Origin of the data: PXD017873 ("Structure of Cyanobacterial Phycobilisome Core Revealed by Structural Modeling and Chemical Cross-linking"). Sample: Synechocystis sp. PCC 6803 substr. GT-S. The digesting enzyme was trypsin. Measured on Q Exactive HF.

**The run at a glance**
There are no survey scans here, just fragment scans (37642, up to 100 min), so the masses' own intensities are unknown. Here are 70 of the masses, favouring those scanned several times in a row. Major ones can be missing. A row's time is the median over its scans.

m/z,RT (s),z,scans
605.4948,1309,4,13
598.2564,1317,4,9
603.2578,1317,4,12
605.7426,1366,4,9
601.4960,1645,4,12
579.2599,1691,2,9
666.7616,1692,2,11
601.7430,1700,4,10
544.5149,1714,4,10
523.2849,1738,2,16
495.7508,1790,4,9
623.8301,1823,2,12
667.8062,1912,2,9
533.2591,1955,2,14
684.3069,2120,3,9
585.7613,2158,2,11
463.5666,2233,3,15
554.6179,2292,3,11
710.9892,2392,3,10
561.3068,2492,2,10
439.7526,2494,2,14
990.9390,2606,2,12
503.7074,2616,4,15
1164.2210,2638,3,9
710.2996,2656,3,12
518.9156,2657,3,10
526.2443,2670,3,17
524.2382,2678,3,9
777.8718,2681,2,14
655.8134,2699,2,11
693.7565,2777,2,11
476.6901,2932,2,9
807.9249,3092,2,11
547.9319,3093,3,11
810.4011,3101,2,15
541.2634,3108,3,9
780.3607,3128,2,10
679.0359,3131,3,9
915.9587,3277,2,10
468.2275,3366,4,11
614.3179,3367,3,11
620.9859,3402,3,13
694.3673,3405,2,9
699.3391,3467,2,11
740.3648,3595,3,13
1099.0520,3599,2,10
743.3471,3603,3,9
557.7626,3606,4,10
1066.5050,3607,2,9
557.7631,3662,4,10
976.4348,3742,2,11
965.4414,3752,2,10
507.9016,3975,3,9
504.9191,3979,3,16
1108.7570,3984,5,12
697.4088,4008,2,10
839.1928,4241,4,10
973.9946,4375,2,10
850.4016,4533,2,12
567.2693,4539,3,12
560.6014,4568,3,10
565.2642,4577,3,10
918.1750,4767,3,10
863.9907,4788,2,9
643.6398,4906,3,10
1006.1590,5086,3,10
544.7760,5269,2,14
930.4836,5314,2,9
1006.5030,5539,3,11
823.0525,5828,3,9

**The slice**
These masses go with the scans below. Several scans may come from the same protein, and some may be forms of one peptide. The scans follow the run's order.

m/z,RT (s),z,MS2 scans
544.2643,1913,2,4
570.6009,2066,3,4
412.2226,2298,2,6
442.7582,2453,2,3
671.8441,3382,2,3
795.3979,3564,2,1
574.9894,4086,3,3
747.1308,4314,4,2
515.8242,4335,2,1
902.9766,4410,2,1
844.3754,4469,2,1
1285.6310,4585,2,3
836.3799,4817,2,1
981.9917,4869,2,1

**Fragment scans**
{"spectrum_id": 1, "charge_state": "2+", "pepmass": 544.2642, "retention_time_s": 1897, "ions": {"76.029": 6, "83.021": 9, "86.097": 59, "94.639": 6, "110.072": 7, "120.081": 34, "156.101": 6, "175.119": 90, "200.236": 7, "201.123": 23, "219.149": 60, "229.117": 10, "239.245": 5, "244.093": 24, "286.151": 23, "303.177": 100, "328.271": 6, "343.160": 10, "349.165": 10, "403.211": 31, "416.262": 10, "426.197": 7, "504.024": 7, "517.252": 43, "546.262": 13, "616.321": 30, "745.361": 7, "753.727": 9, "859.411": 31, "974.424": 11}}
ID: LDNEVNPMR
Confidence in the match: confident
From: Glutamine synthetase (glnA, P77961)
Ions assigned:
* 86.097 = imm(L/I)
* 175.119 = y1
* 201.123 = a2
* 229.117 = b2
* 244.093 = int NE
* 343.160 = b3
* 403.211 = y3
* 517.252 = y4
* 616.321 = y5
* 745.361 = y6
* 859.411 = y7
* 974.424 = y8

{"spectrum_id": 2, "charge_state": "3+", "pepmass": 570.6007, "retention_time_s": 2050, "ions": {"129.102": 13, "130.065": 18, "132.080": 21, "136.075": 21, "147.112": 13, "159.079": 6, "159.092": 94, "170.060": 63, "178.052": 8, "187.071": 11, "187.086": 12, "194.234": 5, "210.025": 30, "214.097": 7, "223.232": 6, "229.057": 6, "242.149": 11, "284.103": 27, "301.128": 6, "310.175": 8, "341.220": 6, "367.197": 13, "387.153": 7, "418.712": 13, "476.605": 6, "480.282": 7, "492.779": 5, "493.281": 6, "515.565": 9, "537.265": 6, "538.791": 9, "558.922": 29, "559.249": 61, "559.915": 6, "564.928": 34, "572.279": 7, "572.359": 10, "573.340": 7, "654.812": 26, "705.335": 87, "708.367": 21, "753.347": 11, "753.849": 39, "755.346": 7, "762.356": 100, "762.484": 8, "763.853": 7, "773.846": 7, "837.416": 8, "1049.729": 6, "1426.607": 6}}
ID: WNTGREEEGGNLGYK
Confidence in the match: confident
From: Glutamine synthetase (glnA, P77961)
Ions assigned:
* 129.102 = y1-H2O
* 136.075 = imm(Y)
* 147.112 = y1
* 159.092 = imm(W)
* 187.071 = int EG
* 284.103 = b2-NH3
* 301.128 = b2
* 310.175 = y2
* 367.197 = y3
* 480.282 = y4
* 564.928 = precursor-NH3 3+
* 654.812 = y12 2+
* 705.335 = y13 2+
* 708.367 = y7
* 753.347 = y14-H2O 2+
* 753.849 = y14-NH3 2+
* 762.356 = y14 2+
* 837.416 = y8

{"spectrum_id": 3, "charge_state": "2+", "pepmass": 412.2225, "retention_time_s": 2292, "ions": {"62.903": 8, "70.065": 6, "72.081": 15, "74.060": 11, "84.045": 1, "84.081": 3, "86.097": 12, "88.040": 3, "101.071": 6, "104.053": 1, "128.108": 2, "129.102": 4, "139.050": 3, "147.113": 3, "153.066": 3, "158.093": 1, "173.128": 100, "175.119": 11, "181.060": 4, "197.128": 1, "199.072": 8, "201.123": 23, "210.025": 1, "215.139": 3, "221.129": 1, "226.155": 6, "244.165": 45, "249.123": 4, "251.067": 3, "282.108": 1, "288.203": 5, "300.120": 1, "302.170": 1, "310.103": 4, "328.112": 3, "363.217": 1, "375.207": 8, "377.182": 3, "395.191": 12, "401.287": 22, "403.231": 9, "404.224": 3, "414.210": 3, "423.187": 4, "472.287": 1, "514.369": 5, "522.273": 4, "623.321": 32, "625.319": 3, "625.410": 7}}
ID: TVTFMPK
Confidence in the match: fairly confident
From: Glutamine synthetase (glnA, P77961)
Ions assigned:
* 70.065 = imm(P)
* 72.081 = imm(V)
* 74.060 = a1
* 84.081 = imm(K-NH3)
* 104.053 = imm(M)
* 129.102 = y1-H2O
* 147.113 = y1
* 173.128 = a2
* 201.123 = b2
* 221.129 = int TF-CO
* 226.155 = y2-H2O
* 244.165 = y2
* 249.123 = int TF
* 302.170 = b3
* 375.207 = y3
* 522.273 = y4
* 623.321 = y5

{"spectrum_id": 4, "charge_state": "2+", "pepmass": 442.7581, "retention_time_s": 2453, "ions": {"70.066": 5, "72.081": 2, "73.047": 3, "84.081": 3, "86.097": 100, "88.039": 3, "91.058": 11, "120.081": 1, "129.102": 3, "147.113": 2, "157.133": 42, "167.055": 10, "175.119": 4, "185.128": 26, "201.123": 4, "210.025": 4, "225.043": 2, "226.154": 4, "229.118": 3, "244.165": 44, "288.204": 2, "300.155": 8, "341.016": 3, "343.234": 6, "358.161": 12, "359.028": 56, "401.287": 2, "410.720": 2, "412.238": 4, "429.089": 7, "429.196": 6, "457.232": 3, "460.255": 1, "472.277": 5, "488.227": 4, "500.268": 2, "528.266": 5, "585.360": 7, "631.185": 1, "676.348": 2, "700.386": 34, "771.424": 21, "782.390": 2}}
ID: LADIEVPK
Confidence in the match: confident
From: NAD(P)H-quinone oxidoreductase subunit H (ndhH, P27724)
Ions assigned:
* 70.066 = imm(P)
* 72.081 = imm(V)
* 84.081 = imm(K-NH3)
* 86.097 = imm(L/I)
* 88.039 = imm(D)
* 129.102 = y1-H2O
* 147.113 = y1
* 157.133 = a2
* 185.128 = b2
* 201.123 = int DI-CO
* 226.154 = y2-H2O
* 229.118 = int DI
* 244.165 = y2
* 300.155 = b3
* 343.234 = y3
* 358.161 = int DIE
* 429.196 = int ADIE
* 457.232 = int DIEV
* 472.277 = y4
* 585.360 = y5
* 700.386 = y6
* 771.424 = y7

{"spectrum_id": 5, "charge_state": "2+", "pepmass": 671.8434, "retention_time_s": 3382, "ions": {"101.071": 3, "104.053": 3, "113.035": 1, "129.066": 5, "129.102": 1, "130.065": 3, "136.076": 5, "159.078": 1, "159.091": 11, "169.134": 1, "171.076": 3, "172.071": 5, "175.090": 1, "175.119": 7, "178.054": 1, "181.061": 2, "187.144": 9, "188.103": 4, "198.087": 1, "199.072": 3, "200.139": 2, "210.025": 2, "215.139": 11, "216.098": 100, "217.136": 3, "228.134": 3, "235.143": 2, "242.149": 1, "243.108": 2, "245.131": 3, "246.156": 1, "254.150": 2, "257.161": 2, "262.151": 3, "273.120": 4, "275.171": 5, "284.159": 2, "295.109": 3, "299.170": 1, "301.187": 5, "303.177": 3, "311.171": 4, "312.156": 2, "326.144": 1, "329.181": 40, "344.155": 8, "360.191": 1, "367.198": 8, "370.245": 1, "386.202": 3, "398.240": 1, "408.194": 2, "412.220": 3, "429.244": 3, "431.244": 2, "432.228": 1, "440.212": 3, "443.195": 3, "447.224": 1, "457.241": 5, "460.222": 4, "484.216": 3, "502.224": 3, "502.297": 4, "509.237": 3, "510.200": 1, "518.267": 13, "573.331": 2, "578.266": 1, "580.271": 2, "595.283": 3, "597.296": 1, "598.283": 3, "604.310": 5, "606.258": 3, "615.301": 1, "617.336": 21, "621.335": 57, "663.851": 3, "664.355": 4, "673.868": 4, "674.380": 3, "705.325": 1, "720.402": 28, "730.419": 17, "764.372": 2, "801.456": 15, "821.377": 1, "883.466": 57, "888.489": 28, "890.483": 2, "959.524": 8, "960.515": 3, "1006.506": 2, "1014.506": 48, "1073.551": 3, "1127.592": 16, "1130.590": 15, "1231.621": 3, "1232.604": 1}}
ID: TNIMYVPYVSR
Confidence in the match: confident
From: NAD(P)H-quinone oxidoreductase subunit H (ndhH, P27724)
Ions assigned:
* 104.053 = imm(M)
* 136.076 = imm(Y)
* 175.119 = y1
* 188.103 = a2
* 198.087 = b2-H2O
* 199.072 = b2-NH3
* 200.139 = int NI-CO
* 216.098 = b2
* 217.136 = int IM-CO
* 228.134 = int NI
* 245.131 = int IM
* 262.151 = y2
* 295.109 = int MY
* 301.187 = a3
* 311.171 = y5 2+
* 312.156 = b3-NH3
* 329.181 = b3
* 360.191 = int YVP
* 408.194 = int IMY
* 432.228 = a4
* 443.195 = b4-NH3
* 447.224 = int PYVS
* 460.222 = b4
* 604.310 = y5-NH3
* 606.258 = b5-NH3
* 621.335 = y5
* 705.325 = b6-NH3
* 720.402 = y6
* 883.466 = y7
* 1014.506 = y8
* 1127.592 = y9

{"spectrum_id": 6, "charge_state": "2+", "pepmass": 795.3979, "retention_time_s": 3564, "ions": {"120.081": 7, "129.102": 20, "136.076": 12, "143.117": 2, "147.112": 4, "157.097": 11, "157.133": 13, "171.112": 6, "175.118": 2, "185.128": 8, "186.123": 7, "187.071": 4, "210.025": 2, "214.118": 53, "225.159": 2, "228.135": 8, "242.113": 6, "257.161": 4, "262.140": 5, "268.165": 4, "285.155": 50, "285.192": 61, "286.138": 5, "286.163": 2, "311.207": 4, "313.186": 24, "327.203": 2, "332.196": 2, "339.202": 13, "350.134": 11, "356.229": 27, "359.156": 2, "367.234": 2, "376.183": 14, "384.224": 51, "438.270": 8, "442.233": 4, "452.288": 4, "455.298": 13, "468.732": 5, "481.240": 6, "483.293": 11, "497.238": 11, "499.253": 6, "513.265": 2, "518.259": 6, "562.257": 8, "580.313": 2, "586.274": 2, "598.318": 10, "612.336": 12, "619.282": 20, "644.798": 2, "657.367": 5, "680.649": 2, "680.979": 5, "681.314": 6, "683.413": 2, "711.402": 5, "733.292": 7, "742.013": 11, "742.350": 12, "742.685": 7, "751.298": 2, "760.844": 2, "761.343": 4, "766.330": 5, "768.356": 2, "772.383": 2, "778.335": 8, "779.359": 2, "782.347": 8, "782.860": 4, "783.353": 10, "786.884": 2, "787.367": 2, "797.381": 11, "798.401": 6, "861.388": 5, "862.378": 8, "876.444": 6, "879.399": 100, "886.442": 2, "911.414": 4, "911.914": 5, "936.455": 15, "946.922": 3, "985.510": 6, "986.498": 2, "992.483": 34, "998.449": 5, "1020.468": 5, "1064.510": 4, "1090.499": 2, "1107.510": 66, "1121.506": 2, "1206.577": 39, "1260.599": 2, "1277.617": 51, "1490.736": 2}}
ID: VGGVAVDLPYGWNDK
Confidence in the match: confident
From: NAD(P)H-quinone oxidoreductase subunit H (ndhH, P27724)
Ions assigned:
* 129.102 = a2
* 136.076 = imm(Y)
* 143.117 = int VA-CO
* 147.112 = y1
* 157.097 = b2
* 171.112 = int VA
* 186.123 = a3
* 214.118 = b3
* 228.135 = int GVA
* 262.140 = y2
* 285.155 = int GGVA
* 285.192 = a4
* 286.138 = int AVD
* 313.186 = b4
* 327.203 = int GVAV
* 356.229 = a5
* 359.156 = y3-NH3
* 376.183 = y3
* 384.224 = b5
* 455.298 = a6
* 483.293 = b6
* 562.257 = y4
* 580.313 = b7-H2O
* 598.318 = b7
* 619.282 = y5
* 683.413 = a8
* 711.402 = b8
* 733.292 = int PYGWND
* 782.347 = y6
* 786.884 = precursor-NH3 2+
* 861.388 = y7-H2O
* 862.378 = y7-NH3
* 879.399 = y7
* 992.483 = y8
* 1107.510 = y9
* 1206.577 = y10
* 1260.599 = y11-NH3
* 1277.617 = y11
* 1490.736 = y14

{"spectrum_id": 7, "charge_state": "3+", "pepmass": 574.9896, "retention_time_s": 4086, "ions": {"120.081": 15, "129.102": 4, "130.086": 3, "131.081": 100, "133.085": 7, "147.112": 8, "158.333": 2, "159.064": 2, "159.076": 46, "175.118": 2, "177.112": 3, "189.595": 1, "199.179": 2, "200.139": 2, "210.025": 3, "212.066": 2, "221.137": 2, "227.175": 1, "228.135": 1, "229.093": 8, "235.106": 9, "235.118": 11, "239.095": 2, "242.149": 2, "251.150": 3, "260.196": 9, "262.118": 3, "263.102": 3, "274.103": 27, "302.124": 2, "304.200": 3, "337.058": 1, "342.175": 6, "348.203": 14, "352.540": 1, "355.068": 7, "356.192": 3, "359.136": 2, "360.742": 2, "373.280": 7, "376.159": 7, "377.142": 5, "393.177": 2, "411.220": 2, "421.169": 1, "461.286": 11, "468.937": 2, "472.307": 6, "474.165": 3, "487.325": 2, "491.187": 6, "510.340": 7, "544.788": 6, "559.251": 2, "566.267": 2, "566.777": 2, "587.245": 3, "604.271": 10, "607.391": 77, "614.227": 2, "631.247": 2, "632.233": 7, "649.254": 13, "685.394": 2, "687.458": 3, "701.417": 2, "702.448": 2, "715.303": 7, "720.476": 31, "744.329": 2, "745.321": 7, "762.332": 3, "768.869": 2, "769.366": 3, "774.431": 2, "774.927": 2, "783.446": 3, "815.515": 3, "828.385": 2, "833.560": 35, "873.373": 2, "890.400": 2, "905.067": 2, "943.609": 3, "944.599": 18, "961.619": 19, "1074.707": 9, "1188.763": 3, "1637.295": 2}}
ID: SADFNNLQILPHILK
Confidence in the match: confident
From: NAD(P)H-quinone oxidoreductase subunit H (ndhH, P27724)
Ions assigned:
* 120.081 = imm(F)
* 129.102 = y1-H2O
* 130.086 = y1-NH3
* 131.081 = a2
* 147.112 = y1
* 159.076 = b2
* 199.179 = int IL-CO
* 200.139 = int NL-CO
* 227.175 = int IL
* 228.135 = int NL
* 229.093 = int NN
* 235.106 = int DF-CO
* 235.118 = int PH
* 242.149 = int LQ
* 251.150 = int HI
* 260.196 = y2
* 262.118 = int FN
* 263.102 = int DF
* 274.103 = b3
* 304.200 = y5 2+
* 342.175 = int NNL
* 348.203 = int LPH
* 356.192 = int NLQ
* 360.742 = y6 2+
* 373.280 = y3
* 376.159 = int FNN
* 377.142 = int DFN
* 393.177 = a4
* 421.169 = b4
* 461.286 = int ILPH
* 491.187 = int DFNN
* 510.340 = y4
* 607.391 = y5
* 631.247 = b6-H2O
* 632.233 = b6-NH3
* 649.254 = b6
* 720.476 = y6
* 744.329 = b7-H2O
* 745.321 = b7-NH3
* 774.431 = y13-NH3 2+
* 774.927 = y13-NH3 2+ 13C
* 833.560 = y7
* 873.373 = b8-NH3
* 890.400 = b8
* 944.599 = y8-NH3
* 961.619 = y8
* 1074.707 = y9

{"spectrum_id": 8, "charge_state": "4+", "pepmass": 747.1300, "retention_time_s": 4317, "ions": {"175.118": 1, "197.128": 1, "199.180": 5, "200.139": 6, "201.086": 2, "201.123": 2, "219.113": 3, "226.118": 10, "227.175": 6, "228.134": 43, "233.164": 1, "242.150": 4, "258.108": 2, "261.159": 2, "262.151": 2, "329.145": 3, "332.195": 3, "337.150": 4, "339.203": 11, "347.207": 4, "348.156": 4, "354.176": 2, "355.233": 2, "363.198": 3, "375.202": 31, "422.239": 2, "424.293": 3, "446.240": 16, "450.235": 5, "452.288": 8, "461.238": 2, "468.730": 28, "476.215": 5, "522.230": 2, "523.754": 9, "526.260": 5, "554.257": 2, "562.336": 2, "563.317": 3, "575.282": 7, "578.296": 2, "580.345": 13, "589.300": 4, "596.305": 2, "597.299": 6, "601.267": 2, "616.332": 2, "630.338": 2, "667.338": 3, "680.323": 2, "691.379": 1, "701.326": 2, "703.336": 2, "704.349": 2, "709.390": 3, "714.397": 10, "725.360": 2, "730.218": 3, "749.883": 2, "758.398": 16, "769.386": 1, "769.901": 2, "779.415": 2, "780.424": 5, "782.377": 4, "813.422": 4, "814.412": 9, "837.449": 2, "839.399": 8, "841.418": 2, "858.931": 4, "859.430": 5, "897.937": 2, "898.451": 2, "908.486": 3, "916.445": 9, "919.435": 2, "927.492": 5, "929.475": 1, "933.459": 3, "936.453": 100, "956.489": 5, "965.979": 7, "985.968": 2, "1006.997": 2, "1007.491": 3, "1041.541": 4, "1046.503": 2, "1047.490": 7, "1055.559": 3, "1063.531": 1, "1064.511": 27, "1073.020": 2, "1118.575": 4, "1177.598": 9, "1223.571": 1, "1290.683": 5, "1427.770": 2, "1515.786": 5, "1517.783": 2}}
ID: LIVTLDGEDVVDC[+57.0215]EPVIGYLHR[+14.0157]GME[+14.0157]K
Confidence in the match: doubtful
From: NAD(P)H-quinone oxidoreductase subunit H (ndhH, P27724), if the peptide is right
Ions assigned:
* 199.180 = a2
* 227.175 = b2
* 616.332 = y10 2+
* 630.338 = y5-H2O
* 714.397 = y12 2+
* 769.901 = y13-H2O 2+
* 858.931 = y14 2+
* 859.430 = y14 2+ 13C
* 916.445 = y15 2+
* 956.489 = b9
* 965.979 = y16 2+
* 1006.997 = y17-NH3 2+
* 1007.491 = y17-NH3 2+ 13C
* 1055.559 = b10
* 1064.511 = y18-NH3 2+
* 1073.020 = y18 2+
* 1118.575 = y9
* 1223.571 = y21 2+
* 1427.770 = y12

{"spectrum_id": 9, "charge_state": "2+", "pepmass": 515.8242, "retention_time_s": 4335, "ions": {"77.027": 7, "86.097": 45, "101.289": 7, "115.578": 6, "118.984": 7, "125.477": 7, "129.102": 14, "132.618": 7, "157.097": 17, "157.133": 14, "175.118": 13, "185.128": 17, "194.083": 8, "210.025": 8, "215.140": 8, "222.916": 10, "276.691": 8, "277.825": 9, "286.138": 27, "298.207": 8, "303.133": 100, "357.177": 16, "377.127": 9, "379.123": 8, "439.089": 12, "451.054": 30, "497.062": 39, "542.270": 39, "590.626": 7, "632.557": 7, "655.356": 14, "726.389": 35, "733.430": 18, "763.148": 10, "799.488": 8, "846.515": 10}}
ID: AILALNLFR
Confidence in the match: tentative
From: Lipid II isoglutaminyl synthase (glutamine-hydrolyzing) subunit MurT (murT, P74303), if the peptide is right
Ions assigned:
* 86.097 = imm(L/I)
* 157.133 = a2
* 175.118 = y1
* 185.128 = b2
* 298.207 = b3
* 733.430 = y6
* 846.515 = y7

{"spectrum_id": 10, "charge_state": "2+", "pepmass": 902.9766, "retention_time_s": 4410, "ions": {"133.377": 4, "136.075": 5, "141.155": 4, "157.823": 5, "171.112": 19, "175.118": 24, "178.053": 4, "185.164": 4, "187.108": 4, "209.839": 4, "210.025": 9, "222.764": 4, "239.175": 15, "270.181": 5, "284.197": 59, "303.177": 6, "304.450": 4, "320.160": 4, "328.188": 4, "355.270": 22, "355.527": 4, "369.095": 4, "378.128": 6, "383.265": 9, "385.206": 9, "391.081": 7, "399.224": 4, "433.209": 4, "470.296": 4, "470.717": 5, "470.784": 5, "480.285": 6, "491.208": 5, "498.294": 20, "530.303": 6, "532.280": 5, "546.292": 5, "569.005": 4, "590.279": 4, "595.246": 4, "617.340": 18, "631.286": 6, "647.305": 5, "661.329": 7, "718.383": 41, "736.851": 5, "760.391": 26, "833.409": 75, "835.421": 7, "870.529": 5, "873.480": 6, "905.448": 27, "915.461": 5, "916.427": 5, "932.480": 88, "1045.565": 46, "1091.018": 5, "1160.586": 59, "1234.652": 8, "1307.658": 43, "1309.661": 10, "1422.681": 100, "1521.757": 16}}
ID: IGLVDFDIVDTSNLQR
Confidence in the match: confident
From: Probable adenylyltransferase/sulfurtransferase MoeZ (moeB, P74344)
Ions assigned:
* 171.112 = b2
* 175.118 = y1
* 270.181 = int GLV
* 284.197 = b3
* 303.177 = y2
* 328.188 = int LVD
* 355.270 = a4
* 378.128 = int DFD
* 383.265 = b4
* 385.206 = int GLVD
* 470.296 = a5
* 480.285 = b5-H2O
* 498.294 = b5
* 530.303 = y4
* 617.340 = y5
* 718.383 = y6
* 760.391 = b7
* 833.409 = y7
* 873.480 = b8
* 915.461 = y8-NH3
* 932.480 = y8
* 1045.565 = y9
* 1160.586 = y10
* 1307.658 = y11
* 1422.681 = y12
* 1521.757 = y13

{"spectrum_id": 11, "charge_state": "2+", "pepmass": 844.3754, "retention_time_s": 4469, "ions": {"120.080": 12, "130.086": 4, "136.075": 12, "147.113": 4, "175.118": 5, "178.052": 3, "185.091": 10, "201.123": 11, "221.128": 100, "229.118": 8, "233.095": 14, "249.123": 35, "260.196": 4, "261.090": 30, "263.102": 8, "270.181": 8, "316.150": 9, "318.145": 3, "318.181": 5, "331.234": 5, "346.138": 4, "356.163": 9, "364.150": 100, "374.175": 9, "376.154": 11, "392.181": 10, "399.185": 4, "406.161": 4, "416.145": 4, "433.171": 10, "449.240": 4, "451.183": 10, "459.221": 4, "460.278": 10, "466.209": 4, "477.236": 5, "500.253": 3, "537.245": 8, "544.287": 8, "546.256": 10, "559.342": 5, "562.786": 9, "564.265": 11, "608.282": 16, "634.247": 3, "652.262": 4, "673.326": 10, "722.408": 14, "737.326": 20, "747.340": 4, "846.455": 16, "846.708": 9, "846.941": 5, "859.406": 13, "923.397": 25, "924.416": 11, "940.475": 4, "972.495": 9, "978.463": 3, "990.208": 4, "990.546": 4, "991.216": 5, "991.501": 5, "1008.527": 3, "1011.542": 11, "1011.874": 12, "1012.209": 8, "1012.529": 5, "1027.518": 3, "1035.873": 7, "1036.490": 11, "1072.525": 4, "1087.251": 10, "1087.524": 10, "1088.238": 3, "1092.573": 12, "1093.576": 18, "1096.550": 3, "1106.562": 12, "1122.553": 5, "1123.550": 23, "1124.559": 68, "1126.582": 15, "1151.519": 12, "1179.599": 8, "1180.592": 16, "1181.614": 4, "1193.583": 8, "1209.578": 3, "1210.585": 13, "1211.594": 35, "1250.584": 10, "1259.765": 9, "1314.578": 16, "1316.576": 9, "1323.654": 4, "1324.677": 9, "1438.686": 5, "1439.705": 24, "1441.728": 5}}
ID: EMIYDLWEAASGM[+15.9949]R
Confidence in the match: confident
From: NAD(P)H-quinone oxidoreductase subunit H (ndhH, P27724)
Ions assigned:
* 136.075 = imm(Y)
* 175.118 = y1
* 233.095 = a2
* 261.090 = b2
* 356.163 = b3-H2O
* 374.175 = b3
* 466.209 = y4
* 537.245 = b4
* 544.287 = y6-CH4SO
* 608.282 = y6
* 634.247 = b5-H2O
* 652.262 = b5
* 673.326 = y7-CH4SO
* 737.326 = y7
* 747.340 = b6-H2O
* 859.406 = y8-CH4SO
* 923.397 = y8
* 972.495 = y9-CH4SO
* 1036.490 = y9
* 1087.524 = y10-CH4SO
* 1151.519 = b9
* 1250.584 = y11-CH4SO
* 1314.578 = y11

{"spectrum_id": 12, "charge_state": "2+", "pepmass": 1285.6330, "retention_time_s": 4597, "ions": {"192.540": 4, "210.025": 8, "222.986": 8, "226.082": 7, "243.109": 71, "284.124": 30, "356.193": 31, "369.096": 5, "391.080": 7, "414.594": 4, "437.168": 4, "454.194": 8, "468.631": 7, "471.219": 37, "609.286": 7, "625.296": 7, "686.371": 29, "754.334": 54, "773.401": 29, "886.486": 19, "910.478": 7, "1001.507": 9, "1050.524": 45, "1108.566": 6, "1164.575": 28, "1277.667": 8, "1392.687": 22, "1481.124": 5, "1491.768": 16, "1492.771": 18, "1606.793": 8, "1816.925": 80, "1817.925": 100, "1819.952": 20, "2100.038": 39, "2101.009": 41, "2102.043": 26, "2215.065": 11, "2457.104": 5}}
ID: NQIDPGEPLDVDIYDLSPEELAK
Confidence in the match: confident
From: Glutamine synthetase (glnA, P77961)
Ions assigned:
* 226.082 = b2-NH3
* 243.109 = b2
* 284.124 = int PGE
* 356.193 = b3
* 454.194 = b4-NH3
* 471.219 = b4
* 609.286 = int PGEPLD
* 625.296 = b6
* 686.371 = y6
* 754.334 = b7
* 773.401 = y7
* 886.486 = y8
* 1001.507 = y9
* 1050.524 = y19 2+
* 1164.575 = y10
* 1277.667 = y11
* 1392.687 = y12
* 1491.768 = y13
* 1492.771 = y13 13C
* 1606.793 = y14
* 1816.925 = y16
* 1817.925 = y16 13C
* 2100.038 = y19
* 2215.065 = y20

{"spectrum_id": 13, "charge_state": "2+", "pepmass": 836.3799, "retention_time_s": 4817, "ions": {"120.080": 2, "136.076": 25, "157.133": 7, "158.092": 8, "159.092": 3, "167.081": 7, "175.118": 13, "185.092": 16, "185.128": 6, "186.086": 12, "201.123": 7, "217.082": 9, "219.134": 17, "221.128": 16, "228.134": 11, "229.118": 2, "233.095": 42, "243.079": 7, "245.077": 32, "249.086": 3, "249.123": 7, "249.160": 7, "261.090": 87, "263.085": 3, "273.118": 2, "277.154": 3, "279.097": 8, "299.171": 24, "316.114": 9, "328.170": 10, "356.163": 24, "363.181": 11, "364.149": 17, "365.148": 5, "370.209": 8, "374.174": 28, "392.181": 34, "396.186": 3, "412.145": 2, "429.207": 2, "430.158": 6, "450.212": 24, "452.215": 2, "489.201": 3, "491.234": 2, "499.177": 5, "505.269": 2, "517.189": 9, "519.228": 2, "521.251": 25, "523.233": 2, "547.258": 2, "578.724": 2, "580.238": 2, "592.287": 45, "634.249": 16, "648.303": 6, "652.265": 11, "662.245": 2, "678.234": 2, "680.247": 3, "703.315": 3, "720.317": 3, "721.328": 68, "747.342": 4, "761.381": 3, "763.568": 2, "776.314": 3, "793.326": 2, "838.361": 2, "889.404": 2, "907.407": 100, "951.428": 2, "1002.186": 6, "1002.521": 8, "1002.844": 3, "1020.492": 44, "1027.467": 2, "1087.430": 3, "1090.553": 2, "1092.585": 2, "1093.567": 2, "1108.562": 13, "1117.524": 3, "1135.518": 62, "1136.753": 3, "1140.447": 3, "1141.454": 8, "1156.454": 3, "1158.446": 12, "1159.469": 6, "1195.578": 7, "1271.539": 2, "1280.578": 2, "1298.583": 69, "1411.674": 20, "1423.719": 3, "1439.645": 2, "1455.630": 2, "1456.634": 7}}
Against scan 11, this peptide measures about 15.99 Da lighter. Recurring here: that scan's b2, b3, b5 and y1. Moved by the same mass: scan 11's y4 to 450.212, y6 to 592.287, y7 to 721.328, y8 to 907.407, y9 to 1020.492.
ID: EMIYDLWEAASGMR
Confidence in the match: confident
From: NAD(P)H-quinone oxidoreductase subunit H (ndhH, P27724)
Ions assigned:
* 136.076 = imm(Y)
* 158.092 = y1-NH3
* 159.092 = imm(W)
* 175.118 = y1
* 201.123 = int DL-CO
* 229.118 = int DL
* 233.095 = a2
* 243.079 = b2-H2O
* 249.160 = int IY-CO
* 261.090 = b2
* 277.154 = int IY
* 279.097 = int YD
* 356.163 = b3-H2O
* 363.181 = y3
* 374.174 = b3
* 392.181 = int IYD
* 450.212 = y4
* 505.269 = int IYDL
* 519.228 = b4-H2O
* 521.251 = y5
* 592.287 = y6
* 634.249 = b5-H2O
* 652.265 = b5
* 703.315 = y7-H2O
* 721.328 = y7
* 747.342 = b6-H2O
* 889.404 = y8-H2O
* 907.407 = y8
* 951.428 = b7
* 1020.492 = y9
* 1135.518 = y10
* 1280.578 = y11-H2O
* 1298.583 = y11
* 1411.674 = y12

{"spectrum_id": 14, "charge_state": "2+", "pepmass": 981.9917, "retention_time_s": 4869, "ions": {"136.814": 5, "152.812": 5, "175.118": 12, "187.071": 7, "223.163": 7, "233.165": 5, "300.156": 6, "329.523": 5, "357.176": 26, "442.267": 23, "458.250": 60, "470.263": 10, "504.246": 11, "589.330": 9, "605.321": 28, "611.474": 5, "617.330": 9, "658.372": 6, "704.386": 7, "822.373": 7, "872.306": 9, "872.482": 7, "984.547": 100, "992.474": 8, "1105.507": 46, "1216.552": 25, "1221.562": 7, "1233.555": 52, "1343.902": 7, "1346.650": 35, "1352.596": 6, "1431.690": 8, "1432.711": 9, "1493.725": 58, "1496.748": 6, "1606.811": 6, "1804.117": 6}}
ID: GELGIFIQGNDDVFPWR
Confidence in the match: confident
From: NAD(P)H-quinone oxidoreductase subunit H (ndhH, P27724)
Ions assigned:
* 175.118 = y1
* 187.071 = b2
* 300.156 = b3
* 357.176 = b4
* 442.267 = a5
* 458.250 = y3
* 470.263 = b5
* 605.321 = y4
* 617.330 = b6
* 704.386 = y5
* 1105.507 = y9
* 1216.552 = y10-NH3
* 1233.555 = y10
* 1346.650 = y11
* 1493.725 = y12
* 1606.811 = y13

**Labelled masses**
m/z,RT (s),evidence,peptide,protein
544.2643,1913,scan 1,LDNEVNPMR,glnA
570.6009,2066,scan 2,WNTGREEEGGNLGYK,glnA
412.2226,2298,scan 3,TVTFMPK,glnA
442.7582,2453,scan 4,LADIEVPK,ndhH
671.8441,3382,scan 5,TNIMYVPYVSR,ndhH
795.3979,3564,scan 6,VGGVAVDLPYGWNDK,ndhH
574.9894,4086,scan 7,SADFNNLQILPHILK,ndhH
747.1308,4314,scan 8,LIVTLDGEDVVDC[+57.0215]EPVIGYLHR[+14.0157]GME[+14.0157]K (only a guess),"ndhH, if the peptide is right"
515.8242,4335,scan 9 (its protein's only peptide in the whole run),AILALNLFR (only a guess),"murT, if the peptide is right (rests on one peptide)"
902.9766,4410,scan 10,IGLVDFDIVDTSNLQR,moeB
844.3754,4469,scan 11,EMIYDLWEAASGM[+15.9949]R,ndhH
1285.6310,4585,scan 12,NQIDPGEPLDVDIYDLSPEELAK,glnA
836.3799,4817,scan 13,EMIYDLWEAASGMR,ndhH
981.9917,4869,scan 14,GELGIFIQGNDDVFPWR,ndhH

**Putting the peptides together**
- Scans 1, 2, 3 and 12: 4 peptides of Glutamine synthetase (glnA, P77961). These scans cover residues 161-175, 255-261, 388-410 and 451-459 of its 473 residues.
- Scans 4, 5, 6, 7, 11, 13 and 14: 6 peptides of NAD(P)H-quinone oxidoreductase subunit H (ndhH, P27724). These scans cover residues 59-69, 89-96, 139-152, 161-175, 336-352 and 357-371 of its 394 residues. Scan 8 may belong here too.